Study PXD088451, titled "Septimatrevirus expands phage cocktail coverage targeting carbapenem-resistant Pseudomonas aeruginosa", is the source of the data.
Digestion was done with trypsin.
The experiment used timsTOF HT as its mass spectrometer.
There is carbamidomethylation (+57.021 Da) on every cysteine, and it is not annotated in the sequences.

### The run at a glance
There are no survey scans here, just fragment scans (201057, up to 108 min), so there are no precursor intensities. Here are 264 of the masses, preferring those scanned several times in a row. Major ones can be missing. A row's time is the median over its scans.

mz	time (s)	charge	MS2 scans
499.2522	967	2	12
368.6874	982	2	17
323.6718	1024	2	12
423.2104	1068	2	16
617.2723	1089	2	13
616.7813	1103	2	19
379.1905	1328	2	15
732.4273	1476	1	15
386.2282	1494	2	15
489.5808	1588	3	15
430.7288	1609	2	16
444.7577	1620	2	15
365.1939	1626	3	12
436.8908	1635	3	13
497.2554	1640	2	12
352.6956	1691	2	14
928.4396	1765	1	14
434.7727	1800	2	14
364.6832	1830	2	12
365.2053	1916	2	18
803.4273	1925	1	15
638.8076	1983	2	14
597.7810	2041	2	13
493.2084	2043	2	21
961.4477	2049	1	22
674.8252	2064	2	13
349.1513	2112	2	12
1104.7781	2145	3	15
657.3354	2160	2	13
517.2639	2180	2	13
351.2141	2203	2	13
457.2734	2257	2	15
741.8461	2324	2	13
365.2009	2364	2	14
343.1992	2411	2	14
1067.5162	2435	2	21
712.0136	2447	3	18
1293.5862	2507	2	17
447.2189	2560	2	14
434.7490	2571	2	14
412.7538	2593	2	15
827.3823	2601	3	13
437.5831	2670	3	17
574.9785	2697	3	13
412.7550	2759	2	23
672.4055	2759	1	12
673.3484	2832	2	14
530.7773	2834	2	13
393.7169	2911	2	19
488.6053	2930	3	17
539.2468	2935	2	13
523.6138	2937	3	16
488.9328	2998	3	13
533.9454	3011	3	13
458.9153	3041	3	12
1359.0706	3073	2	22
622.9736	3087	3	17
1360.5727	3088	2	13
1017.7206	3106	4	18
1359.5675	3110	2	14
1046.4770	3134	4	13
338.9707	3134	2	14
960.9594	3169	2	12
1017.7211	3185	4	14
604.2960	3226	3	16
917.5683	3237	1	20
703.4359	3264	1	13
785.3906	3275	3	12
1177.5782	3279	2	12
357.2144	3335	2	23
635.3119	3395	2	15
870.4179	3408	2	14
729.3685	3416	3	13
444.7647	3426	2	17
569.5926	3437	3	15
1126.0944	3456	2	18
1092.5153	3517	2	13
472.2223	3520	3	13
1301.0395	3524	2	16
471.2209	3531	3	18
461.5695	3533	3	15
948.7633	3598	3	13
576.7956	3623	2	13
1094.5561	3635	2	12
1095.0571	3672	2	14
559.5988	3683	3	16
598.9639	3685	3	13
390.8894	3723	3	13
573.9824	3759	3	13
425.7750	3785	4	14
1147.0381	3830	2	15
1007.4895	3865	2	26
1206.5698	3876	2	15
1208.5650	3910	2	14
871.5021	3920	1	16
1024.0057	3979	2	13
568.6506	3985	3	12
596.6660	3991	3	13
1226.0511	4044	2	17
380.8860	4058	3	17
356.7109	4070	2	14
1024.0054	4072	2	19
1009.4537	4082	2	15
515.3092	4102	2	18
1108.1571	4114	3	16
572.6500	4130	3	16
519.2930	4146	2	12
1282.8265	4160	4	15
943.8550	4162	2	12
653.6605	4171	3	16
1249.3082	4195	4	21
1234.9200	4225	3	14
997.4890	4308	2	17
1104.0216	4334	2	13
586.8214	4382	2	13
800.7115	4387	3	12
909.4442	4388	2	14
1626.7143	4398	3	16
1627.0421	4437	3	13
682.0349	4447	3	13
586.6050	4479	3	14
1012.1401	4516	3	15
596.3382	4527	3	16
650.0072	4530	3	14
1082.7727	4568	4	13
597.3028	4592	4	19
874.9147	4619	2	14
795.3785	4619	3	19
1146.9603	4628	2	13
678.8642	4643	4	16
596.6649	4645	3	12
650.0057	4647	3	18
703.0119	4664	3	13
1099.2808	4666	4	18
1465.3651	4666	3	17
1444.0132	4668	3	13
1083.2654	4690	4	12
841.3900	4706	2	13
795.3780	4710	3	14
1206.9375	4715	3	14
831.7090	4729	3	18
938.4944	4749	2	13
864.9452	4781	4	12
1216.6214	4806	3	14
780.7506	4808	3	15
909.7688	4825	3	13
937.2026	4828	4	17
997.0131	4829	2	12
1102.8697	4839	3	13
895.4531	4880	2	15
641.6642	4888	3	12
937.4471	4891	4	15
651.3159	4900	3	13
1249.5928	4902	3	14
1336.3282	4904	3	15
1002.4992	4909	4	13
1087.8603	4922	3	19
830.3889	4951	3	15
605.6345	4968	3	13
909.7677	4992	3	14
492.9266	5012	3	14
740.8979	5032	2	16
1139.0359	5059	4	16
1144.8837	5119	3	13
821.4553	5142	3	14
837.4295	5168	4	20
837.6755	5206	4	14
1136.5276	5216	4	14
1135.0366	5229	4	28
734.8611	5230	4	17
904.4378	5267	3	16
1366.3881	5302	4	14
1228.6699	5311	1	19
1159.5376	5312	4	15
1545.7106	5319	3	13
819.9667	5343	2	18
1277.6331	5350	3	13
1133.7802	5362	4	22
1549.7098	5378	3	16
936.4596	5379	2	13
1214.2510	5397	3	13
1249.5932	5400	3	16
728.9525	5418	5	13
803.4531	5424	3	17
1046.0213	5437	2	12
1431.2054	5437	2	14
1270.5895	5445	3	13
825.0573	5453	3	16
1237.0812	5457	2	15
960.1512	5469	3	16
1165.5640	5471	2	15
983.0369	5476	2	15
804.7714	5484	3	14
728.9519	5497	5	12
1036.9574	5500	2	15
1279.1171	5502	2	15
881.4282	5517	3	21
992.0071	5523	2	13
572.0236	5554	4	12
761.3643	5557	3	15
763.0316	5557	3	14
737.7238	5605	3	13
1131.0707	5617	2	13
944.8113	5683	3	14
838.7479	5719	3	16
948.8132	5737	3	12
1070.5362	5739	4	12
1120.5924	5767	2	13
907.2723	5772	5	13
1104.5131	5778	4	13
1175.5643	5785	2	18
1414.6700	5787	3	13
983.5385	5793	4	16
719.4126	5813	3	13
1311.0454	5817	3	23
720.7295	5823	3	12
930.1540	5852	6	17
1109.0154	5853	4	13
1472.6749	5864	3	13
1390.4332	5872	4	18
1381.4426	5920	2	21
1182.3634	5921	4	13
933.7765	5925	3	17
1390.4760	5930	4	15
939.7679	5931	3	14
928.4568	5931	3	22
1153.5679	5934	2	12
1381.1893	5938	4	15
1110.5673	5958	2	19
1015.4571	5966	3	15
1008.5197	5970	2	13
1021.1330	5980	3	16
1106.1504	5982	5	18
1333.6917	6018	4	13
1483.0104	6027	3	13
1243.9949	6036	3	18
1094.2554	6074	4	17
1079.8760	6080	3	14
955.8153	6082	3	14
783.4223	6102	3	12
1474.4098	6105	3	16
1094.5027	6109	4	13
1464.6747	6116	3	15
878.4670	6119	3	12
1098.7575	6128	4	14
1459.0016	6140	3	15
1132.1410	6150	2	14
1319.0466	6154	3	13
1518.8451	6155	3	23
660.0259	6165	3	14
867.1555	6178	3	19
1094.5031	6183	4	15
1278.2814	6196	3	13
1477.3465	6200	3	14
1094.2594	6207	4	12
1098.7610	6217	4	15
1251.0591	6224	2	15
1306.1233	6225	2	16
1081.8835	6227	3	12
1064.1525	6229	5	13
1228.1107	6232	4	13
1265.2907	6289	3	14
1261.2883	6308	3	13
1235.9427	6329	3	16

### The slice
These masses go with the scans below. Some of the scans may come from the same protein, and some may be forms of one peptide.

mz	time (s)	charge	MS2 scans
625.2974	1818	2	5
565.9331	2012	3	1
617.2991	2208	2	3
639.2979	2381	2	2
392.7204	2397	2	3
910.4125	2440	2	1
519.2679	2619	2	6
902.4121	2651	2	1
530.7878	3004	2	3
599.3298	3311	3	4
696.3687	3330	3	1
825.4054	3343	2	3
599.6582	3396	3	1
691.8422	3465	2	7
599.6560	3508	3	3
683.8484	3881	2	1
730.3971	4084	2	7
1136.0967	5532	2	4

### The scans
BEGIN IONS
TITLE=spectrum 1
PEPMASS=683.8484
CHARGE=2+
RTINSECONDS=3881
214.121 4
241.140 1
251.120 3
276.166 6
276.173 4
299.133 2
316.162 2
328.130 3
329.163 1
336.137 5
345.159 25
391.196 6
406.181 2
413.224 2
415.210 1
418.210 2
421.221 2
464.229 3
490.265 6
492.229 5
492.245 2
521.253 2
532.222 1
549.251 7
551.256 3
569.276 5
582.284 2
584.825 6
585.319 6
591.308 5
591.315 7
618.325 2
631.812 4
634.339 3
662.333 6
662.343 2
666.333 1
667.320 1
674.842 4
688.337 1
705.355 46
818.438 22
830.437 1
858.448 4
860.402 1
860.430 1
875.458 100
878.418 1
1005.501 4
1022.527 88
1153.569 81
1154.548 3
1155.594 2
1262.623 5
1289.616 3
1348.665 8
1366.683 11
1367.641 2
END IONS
Annotated peaks: {"y2": 276.166, "y3": 391.196, "y4": 490.265, "y5": 591.308, "y6": 705.355, "y7": 818.438, "y8": 875.458, "y9": 1022.527, "y10": 1153.569, "b2": 214.121, "b3": 345.159, "b4": 492.229, "b5": 549.251, "b6": 662.333, "y9-17": 1005.501, "b3-17": 328.130, "b5-17": 532.222, "b8-17": 860.402, "a5": 521.253, "a6": 634.339, "precursor-18^2": 674.842, "precursor": 1366.683, "MFG internal": 336.137}
Call: NVMFGINTVDTR
Probability correct: 0.99

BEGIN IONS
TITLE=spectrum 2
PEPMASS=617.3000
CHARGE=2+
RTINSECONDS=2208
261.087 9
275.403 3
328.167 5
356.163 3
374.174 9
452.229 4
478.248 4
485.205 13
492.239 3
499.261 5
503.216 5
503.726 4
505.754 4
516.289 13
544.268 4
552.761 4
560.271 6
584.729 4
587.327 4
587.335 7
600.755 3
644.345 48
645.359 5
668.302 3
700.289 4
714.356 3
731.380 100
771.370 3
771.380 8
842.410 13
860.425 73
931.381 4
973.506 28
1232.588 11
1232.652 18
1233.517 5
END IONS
Annotated peaks: {"y4": 516.289, "y5": 587.327, "y6": 644.345, "y7": 731.380, "y8": 860.425, "y9": 973.506, "b2": 261.087, "b3": 374.174, "b4": 503.216, "y4-17": 499.261, "y7-17": 714.356, "y8-18": 842.410, "y9-18^2": 478.248, "y10-17^2": 544.268, "b3-18": 356.163, "b4-18": 485.205, "b7-18": 700.289}
Call: EMLESGAQNVR
Probability correct: 0.99

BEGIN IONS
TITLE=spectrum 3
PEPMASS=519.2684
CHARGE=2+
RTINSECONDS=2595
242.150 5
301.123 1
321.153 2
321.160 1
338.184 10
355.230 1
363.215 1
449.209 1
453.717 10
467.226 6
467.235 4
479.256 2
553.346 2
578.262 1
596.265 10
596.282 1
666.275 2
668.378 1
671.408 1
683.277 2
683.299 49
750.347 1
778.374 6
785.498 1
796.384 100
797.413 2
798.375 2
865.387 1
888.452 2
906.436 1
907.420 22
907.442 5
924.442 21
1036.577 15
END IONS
Annotated peaks: {"y2": 338.184, "y3": 467.226, "y4": 596.265, "y5": 683.299, "y6": 796.384, "y7": 924.442, "b2": 242.150, "b3": 355.230, "y2-17": 321.153, "y3-18": 449.209, "y4-18": 578.262, "y5-17": 666.275, "y6-18": 778.374, "y7-18": 906.436, "y7-17": 907.420, "y7-18^2": 453.717}
Call: IQLSEEYR
Probability correct: 0.99

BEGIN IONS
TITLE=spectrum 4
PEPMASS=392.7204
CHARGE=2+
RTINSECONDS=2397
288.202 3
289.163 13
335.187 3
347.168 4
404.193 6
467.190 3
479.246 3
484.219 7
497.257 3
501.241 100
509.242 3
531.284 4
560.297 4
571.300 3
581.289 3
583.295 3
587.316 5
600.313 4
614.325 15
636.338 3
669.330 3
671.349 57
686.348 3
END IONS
Annotated peaks: {"y2": 289.163, "y3": 404.193, "y4": 501.241, "y5": 614.325, "y6": 671.349, "y4-17": 484.219}
Call: LGLPDNR
Probability correct: 0.99

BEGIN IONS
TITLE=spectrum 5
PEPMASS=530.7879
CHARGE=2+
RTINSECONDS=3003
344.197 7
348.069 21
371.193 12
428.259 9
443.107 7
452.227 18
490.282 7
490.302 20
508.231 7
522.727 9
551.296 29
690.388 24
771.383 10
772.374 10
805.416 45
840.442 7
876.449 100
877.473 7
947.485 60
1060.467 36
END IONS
Annotated peaks: {"y4": 490.302, "y6": 690.388, "y7": 805.416, "y8": 876.449, "y9": 947.485, "b4": 371.193, "PVF internal": 344.197}
Call: LAADAEPVFK
Probability correct: 0.99

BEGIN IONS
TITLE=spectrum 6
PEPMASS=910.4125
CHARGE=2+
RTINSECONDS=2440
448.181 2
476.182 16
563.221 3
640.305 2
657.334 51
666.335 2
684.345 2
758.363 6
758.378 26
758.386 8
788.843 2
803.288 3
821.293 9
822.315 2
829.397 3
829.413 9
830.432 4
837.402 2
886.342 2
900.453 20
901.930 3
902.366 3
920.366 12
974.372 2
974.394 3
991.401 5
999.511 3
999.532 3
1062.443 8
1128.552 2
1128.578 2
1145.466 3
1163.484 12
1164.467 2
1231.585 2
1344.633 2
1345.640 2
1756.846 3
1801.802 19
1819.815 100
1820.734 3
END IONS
Annotated peaks: {"y6": 657.334, "y7": 758.378, "y8": 829.413, "y9": 900.453, "y10": 999.532, "y11": 1128.552, "y13": 1344.633, "b4": 476.182, "b5": 563.221, "b7": 821.293, "b8": 920.366, "b9": 991.401, "b10": 1062.443, "b11": 1163.484, "y6-17": 640.305, "b7-18": 803.288, "b8-18": 902.366, "b9-17": 974.372, "b11-18": 1145.466, "precursor": 1819.815, "y13 M+1": 1345.640}
Call: M[+15.9949]NDVSEEVAATPGQEAR
Probability correct: 0.99

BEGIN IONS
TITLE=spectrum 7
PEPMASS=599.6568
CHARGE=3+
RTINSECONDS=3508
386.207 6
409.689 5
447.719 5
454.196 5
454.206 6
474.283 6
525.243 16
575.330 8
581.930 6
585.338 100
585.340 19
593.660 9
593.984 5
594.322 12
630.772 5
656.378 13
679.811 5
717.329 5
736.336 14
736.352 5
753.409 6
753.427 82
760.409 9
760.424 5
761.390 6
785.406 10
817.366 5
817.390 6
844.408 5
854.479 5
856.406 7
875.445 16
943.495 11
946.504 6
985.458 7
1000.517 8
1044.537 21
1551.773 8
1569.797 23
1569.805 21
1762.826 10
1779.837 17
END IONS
Annotated peaks: {"y5": 585.338, "y6": 656.378, "y7": 753.427, "y8": 854.479, "y14": 1569.797, "y14^2": 785.406, "b8": 943.495, "b9": 1044.537, "y14-18": 1551.773, "precursor-18^3": 593.660, "precursor-17^3": 593.984}
Call: VKPFLQN[+0.9840]DTPAPAIER
Probability correct: 0.70
Alternative assignments: VKPFLQ[+0.9840]NDTPAPAIER (0.20)
The peaks do not settle the modification site.

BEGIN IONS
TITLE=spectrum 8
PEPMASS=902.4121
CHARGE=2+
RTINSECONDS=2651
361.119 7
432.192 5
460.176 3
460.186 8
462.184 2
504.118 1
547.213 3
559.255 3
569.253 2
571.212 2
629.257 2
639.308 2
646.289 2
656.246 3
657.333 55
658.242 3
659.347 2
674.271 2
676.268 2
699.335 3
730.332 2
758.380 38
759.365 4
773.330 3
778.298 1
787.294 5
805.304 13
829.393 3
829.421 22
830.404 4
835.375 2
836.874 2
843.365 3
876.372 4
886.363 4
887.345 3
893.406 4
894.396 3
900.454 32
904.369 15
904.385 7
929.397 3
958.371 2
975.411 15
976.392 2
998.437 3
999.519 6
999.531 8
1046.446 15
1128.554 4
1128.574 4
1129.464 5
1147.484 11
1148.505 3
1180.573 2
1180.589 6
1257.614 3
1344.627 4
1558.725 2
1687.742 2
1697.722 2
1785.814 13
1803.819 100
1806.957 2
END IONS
Against scan 6, this peptide measures about 16.00 Da lighter. Shared peaks include that scan's y6, y7, y8, y9, y10, y11 and y13. Moved by the same mass: that scan's b4 to 460.186, b5 to 547.213, b7 to 805.304, b8 to 904.369, b9 to 975.411.
Annotated peaks: {"y6": 657.333, "y7": 758.380, "y8": 829.421, "y9": 900.454, "y10": 999.519, "y11": 1128.574, "y12": 1257.614, "y13": 1344.627, "y15": 1558.725, "b3": 361.119, "b4": 460.186, "b5": 547.213, "b6": 676.268, "b7": 805.304, "b8": 904.369, "b9": 975.411, "b10": 1046.446, "b11": 1147.484, "b6-18": 658.242, "b7-18": 787.294, "b8-18": 886.363, "b8-17": 887.345, "b9-17": 958.371, "b11-18": 1129.464, "a4": 432.192, "a8": 876.372, "precursor-18^2": 893.406, "precursor": 1803.819}
Call: MNDVSEEVAATPGQEAR
Probability correct: 0.99

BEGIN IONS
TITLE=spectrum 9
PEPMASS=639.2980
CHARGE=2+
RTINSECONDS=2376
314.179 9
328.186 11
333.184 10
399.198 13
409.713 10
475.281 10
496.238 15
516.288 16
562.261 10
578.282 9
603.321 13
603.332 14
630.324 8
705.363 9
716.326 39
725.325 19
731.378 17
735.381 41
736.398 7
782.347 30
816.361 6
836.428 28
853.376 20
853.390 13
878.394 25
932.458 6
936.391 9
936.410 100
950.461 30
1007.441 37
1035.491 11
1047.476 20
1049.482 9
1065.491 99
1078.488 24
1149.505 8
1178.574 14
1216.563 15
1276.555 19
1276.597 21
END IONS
Annotated peaks: {"y4": 496.238, "y6": 716.326, "y8": 936.410, "y9": 1007.441, "y10": 1078.488, "y11": 1149.505, "b6": 399.198, "b7": 562.261, "b9": 782.347}
Call: GAAAAGYGYYADK
Probability correct: 0.99

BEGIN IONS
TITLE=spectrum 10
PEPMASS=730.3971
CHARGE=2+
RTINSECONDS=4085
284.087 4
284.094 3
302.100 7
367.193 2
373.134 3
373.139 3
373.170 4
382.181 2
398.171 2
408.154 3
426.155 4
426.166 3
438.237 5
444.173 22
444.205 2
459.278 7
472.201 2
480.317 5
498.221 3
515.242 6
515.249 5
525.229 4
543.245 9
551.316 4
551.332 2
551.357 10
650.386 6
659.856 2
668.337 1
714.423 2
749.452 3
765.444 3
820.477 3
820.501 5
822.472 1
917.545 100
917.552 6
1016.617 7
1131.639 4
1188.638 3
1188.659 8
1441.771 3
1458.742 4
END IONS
Annotated peaks: {"y3": 367.193, "y4": 438.237, "y5": 551.316, "y6": 650.386, "y7": 749.452, "y8": 820.501, "y9": 917.545, "y9^2": 459.278, "y10": 1016.617, "y11": 1131.639, "y12": 1188.659, "b5": 444.173, "b6": 543.245, "b5-18": 426.166, "b6-18": 525.229, "a6": 515.249, "EGD-18 internal": 284.087, "EGD internal": 302.100, "AEGD internal": 373.134, "PAVVL internal": 480.317, "PAVVLA internal": 551.357}
Call: AAEGDVPAVVLAYGK
Probability correct: 0.99

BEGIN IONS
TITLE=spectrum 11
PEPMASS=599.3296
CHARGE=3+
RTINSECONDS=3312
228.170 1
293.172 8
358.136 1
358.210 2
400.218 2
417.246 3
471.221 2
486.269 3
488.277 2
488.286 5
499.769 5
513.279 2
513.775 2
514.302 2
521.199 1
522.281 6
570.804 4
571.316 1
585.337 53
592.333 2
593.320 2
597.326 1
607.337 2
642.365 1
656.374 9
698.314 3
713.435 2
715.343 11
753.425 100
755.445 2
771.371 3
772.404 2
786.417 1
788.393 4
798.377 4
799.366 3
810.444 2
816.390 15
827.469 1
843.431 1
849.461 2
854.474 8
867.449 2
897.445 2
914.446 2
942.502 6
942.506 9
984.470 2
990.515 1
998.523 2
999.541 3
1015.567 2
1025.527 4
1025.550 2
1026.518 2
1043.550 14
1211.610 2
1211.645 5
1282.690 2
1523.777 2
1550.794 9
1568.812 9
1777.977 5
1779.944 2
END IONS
Annotated peaks: {"y3": 417.246, "y4": 488.286, "y5": 585.337, "y5^2": 293.172, "y6": 656.374, "y7": 753.425, "y8": 854.474, "y11": 1211.610, "y14": 1568.812, "b2": 228.170, "b6": 713.435, "b7": 827.469, "b8": 942.506, "b9": 1043.550, "b9^2": 522.281, "b10^2": 570.804, "b11": 1211.645, "y3-17": 400.218, "y14-18": 1550.794, "b7-17": 810.444, "b9-18": 1025.550, "b9-17": 1026.518, "b9-18^2": 513.279, "b11-18^2": 597.326, "precursor-18^3": 593.320, "QND internal": 358.136, "PFL internal": 358.210, "LQND internal": 471.221, "PFLQ internal": 486.269, "PFLQND internal": 715.343}
Call: VKPFLQNDTPAPAIER
Probability correct: 0.99

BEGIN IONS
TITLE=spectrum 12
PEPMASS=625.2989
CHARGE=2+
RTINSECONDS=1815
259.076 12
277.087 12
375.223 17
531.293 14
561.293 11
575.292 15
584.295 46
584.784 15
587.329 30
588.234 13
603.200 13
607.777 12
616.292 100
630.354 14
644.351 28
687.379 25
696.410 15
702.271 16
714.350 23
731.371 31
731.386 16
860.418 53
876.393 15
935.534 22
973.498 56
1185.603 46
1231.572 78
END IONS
Compared with scan 2, this peptide measures about 16.00 Da heavier. The peaks in common include that scan's y5, y6, y7 and y8. Shifted by that mass: scan 2's b2 to 277.087.
Annotated peaks: {"y5": 587.329, "y6": 644.351, "y7": 731.386, "y8": 860.418, "b2": 277.087, "y7-17": 714.350, "b2-18": 259.076, "b5-18": 588.234, "precursor-18^2": 616.292}
Call: EM[+15.9949]LESGAQNVR
Probability correct: 0.99

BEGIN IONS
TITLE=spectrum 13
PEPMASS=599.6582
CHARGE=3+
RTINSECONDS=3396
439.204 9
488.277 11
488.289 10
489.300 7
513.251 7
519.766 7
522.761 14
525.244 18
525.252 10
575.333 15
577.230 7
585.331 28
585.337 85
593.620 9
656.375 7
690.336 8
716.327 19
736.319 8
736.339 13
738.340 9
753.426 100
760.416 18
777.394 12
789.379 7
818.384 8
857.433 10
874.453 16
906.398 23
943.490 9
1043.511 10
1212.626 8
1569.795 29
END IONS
Compared with scan 11, the neutral mass is about 0.99 Da heavier. The peaks in common include scan 11's y5, y6 and y7. Shifted by that mass: scan 11's b8 to 943.490, b11 to 1212.626, y14 to 1569.795.
Annotated peaks: {"y5": 585.337, "y6": 656.375, "y7": 753.426, "y14": 1569.795, "b8": 943.490, "b11": 1212.626, "PFLQN[+0.9840]D internal": 716.327}
Call: VKPFLQN[+0.9840]DTPAPAIER
Probability correct: 0.70
Alternative assignments: VKPFLQ[+0.9840]NDTPAPAIER (0.15)
The peaks do not settle the modification site.

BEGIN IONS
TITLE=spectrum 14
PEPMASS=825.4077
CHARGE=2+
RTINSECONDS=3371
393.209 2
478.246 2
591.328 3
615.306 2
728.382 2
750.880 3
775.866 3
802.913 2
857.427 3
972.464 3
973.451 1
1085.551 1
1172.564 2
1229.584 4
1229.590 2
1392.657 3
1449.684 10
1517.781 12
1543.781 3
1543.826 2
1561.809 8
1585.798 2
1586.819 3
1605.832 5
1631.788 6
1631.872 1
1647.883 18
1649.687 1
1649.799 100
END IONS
Annotated peaks: {"y4": 478.246, "y5": 591.328, "y6": 728.382, "y7": 857.427, "y8": 972.464, "y9": 1085.551, "y11": 1229.590, "y11^2": 615.306, "y12": 1392.657, "y13": 1449.684, "y14^2": 775.866, "b11": 1172.564, "precursor": 1649.799}
Call: VTGYGSLDEHLTAMR
Probability correct: 0.99

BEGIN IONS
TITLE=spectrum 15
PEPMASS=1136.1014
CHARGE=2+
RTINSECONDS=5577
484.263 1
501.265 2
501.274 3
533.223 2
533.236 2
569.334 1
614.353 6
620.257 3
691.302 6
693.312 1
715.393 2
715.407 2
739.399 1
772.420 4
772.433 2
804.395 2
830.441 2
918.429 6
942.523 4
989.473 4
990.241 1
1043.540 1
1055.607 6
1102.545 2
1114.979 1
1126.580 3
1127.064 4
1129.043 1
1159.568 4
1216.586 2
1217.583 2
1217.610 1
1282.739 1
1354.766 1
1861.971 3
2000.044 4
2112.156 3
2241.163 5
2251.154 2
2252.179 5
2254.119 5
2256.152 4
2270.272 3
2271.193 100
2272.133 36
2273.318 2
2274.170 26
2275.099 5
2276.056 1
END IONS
Annotated peaks: {"y4": 533.236, "y5": 620.257, "y6": 691.302, "y7": 804.395, "y9": 918.429, "y10": 989.473, "y11": 1102.545, "y12": 1159.568, "y13": 1216.586, "y22": 2000.044, "b6": 501.265, "b7": 614.353, "b8": 715.393, "b9": 772.420, "b11": 942.523, "b12": 1055.607, "b15": 1282.739, "precursor": 2271.193, "y13 M+1": 1217.583}
Call: SAITGAITGGLLGGLAGGLASDENR
Probability correct: 0.99

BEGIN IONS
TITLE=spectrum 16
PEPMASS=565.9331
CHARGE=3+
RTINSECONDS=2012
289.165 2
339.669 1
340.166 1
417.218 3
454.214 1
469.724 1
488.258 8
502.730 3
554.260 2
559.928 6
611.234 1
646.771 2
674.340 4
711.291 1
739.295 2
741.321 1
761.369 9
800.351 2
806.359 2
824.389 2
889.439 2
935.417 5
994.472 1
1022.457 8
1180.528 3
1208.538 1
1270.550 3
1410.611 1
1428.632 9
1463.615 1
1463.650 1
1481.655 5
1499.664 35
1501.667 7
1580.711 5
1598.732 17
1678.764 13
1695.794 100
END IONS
Annotated peaks: {"y2": 289.165, "y3": 417.218, "y4": 488.258, "y5": 674.340, "y6": 761.369, "y7": 889.439, "y10": 1270.550, "y12": 1428.632, "y13": 1499.664, "y14": 1598.732, "b7^2": 339.669, "b9": 935.417, "b10": 1022.457, "b11": 1208.538, "y12-18": 1410.611, "y13-18": 1481.655, "y13-18^2": 741.321, "y14-18": 1580.711, "b10-18^2": 502.730, "precursor-18^3": 559.928, "precursor": 1695.794}
Call: PVATGHDEQSWAQNR
Probability correct: 0.99

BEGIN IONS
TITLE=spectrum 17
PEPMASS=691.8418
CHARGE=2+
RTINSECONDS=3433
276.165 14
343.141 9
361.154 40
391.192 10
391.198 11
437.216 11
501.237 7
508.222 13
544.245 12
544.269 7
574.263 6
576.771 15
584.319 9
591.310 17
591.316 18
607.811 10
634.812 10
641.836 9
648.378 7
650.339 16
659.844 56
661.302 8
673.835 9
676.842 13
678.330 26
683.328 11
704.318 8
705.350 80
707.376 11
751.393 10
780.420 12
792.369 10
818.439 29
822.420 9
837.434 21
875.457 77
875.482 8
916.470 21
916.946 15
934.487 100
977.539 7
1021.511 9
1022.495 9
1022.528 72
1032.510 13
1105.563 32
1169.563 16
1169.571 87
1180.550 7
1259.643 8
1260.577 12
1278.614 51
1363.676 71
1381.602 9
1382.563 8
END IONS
Compared with scan 1, the neutral mass is about 15.99 Da heavier. The peaks in common include scan 1's y2, y3, y5, y6, y7, y8 and y9. Shifted by that mass: scan 1's b3 to 361.154, b4 to 508.222, b6 to 678.330, y10 to 1169.563.
Annotated peaks: {"y2": 276.165, "y3": 391.192, "y5": 591.310, "y6": 705.350, "y7": 818.439, "y8": 875.457, "y9": 1022.528, "y10": 1169.563, "y11^2": 634.812, "b3": 361.154, "b4": 508.222, "b6": 678.330, "b7": 792.369, "y10-64": 1105.563, "y10-17^2": 576.771, "b3-18": 343.141, "b6-17": 661.302, "precursor-64^2": 659.844, "precursor-17^2": 683.328}
Call: NVM[+15.9949]FGINTVDTR
Probability correct: 0.99

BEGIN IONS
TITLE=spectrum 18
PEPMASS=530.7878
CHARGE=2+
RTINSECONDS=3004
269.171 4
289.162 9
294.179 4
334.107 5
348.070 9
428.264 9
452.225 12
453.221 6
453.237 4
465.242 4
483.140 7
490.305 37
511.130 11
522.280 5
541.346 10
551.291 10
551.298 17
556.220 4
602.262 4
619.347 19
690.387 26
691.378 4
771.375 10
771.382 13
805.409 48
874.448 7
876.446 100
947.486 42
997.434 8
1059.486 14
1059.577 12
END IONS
The same precursor as scan 5 and at about the same time. The peaks in common include scan 5's y4, y6, y7, y8 and y9.
Annotated peaks: {"y2": 294.179, "y4": 490.305, "y5": 619.347, "y6": 690.387, "y7": 805.409, "y8": 876.446, "y9": 947.486, "y9-18^2": 465.242, "precursor-17^2": 522.280}
Call: LAADAEPVFK
Probability correct: 0.99

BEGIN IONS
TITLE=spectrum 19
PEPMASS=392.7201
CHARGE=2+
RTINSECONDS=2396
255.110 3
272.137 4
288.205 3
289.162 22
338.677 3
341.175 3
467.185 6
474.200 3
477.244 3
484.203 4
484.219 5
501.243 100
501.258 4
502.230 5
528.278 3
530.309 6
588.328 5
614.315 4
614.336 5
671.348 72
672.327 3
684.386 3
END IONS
Same precursor as scan 4 and at about the same time. The peaks in common include scan 4's y2, y4, y5 and y6.
Annotated peaks: {"y2": 289.162, "y4": 501.243, "y5": 614.336, "y6": 671.348, "y2-17": 272.137, "y4-17": 484.219}
Call: LGLPDNR
Probability correct: 0.95

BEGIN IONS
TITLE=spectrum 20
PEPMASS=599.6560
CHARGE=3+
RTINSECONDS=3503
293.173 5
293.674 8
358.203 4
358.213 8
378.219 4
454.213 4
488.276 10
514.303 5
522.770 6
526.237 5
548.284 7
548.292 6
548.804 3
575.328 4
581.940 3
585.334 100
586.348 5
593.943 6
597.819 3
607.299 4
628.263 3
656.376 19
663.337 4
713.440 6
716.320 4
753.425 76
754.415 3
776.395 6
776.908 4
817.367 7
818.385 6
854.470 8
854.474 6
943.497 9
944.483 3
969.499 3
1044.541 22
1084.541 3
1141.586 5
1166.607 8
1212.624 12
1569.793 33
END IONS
Compared with scan 11, the neutral mass is about 0.98 Da heavier. The peaks in common include scan 11's b6, y4, y5, y5^2, y6, y7 and y8. Shifted by that mass, divided by the ion's charge: scan 11's b8 to 943.497, b9 to 1044.541, b9^2 to 522.770, b11 to 1212.624, y14 to 1569.793.
Annotated peaks: {"y4": 488.276, "y5": 585.334, "y5^2": 293.173, "y6": 656.376, "y7": 753.425, "y8": 854.474, "y9": 969.499, "y10": 1084.541, "y12^2": 663.337, "y14": 1569.793, "b6": 713.440, "b8": 943.497, "b9": 1044.541, "b9^2": 522.770, "b10": 1141.586, "b11": 1212.624, "y14-18^2": 776.395, "b11-18^2": 597.819, "PFL internal": 358.213, "PFLQN[+0.9840]D internal": 716.320}
Call: VKPFLQN[+0.9840]DTPAPAIER
Probability correct: 0.98

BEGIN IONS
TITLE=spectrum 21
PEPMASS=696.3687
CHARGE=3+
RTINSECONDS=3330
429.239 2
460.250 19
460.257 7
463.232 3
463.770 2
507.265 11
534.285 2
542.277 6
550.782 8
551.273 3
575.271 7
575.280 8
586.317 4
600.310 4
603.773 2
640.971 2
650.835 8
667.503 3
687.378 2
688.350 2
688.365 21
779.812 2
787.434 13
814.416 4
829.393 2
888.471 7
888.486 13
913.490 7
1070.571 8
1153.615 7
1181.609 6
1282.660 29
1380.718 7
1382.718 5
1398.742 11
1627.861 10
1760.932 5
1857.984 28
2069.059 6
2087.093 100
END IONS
Annotated peaks: {"y4": 460.250, "y5": 575.280, "y6": 688.365, "y7": 787.434, "y8": 888.486, "y16": 1760.932, "y17": 1857.984, "b8": 829.393, "b10^2": 507.265, "b11^2": 550.782, "b12^2": 600.310, "b13^2": 650.835, "b16": 1627.861, "b16^2": 814.416, "b12-18": 1181.609, "b13-18": 1282.660, "precursor": 2087.093, "TVID internal": 429.239, "PIDH internal": 463.232}
Call: TGAPIDHHLASVTVIDPSTR
Probability correct: 0.50
Alternative assignments: TGAPIDHHLASVTVLDPSTR (0.50)
Leucine and isoleucine cannot be told apart here.

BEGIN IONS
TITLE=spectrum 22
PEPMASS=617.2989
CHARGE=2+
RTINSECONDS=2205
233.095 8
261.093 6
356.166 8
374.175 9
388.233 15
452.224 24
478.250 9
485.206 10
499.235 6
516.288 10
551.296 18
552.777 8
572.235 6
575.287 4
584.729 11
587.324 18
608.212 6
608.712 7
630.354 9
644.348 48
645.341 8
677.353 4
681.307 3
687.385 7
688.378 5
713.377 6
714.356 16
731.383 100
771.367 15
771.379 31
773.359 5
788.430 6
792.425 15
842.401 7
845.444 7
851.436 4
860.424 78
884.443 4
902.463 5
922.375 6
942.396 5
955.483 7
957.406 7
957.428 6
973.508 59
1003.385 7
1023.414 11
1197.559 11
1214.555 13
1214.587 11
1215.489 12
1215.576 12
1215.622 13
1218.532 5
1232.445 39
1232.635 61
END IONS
The same precursor as scan 2 and at about the same time. Recurring here: that scan's b2, b3, y4, y5, y6, y7, y8 and y9.
Annotated peaks: {"y3": 388.233, "y4": 516.288, "y5": 587.324, "y6": 644.348, "y7": 731.383, "y8": 860.424, "y9": 973.508, "y10^2": 552.777, "b2": 261.093, "b3": 374.175, "y7-18": 713.377, "y7-17": 714.356, "y8-18": 842.401, "y9-18": 955.483, "y9-18^2": 478.250, "b3-18": 356.166, "b4-18": 485.206, "b5-18": 572.235, "b9-18": 942.396, "a2": 233.095}
Call: EMLESGAQNVR
Probability correct: 0.99

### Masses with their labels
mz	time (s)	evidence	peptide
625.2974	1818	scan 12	EM[+15.9949]LESGAQNVR
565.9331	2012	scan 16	PVATGHDEQSWAQNR
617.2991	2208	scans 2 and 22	EMLESGAQNVR
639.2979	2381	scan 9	GAAAAGYGYYADK
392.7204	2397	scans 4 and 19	LGLPDNR
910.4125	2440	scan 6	M[+15.9949]NDVSEEVAATPGQEAR
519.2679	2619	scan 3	IQLSEEYR
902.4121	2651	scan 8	MNDVSEEVAATPGQEAR
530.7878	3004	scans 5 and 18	LAADAEPVFK
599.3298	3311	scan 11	VKPFLQNDTPAPAIER
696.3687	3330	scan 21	TGAPIDHHLASVTVIDPSTR (I or L uncertain)
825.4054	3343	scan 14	VTGYGSLDEHLTAMR
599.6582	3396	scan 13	VKPFLQN[+0.9840]DTPAPAIER (site uncertain)
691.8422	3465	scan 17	NVM[+15.9949]FGINTVDTR
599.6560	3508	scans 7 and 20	VKPFLQN[+0.9840]DTPAPAIER
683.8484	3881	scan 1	NVMFGINTVDTR
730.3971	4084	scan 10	AAEGDVPAVVLAYGK
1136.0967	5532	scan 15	SAITGAITGGLLGGLAGGLASDENR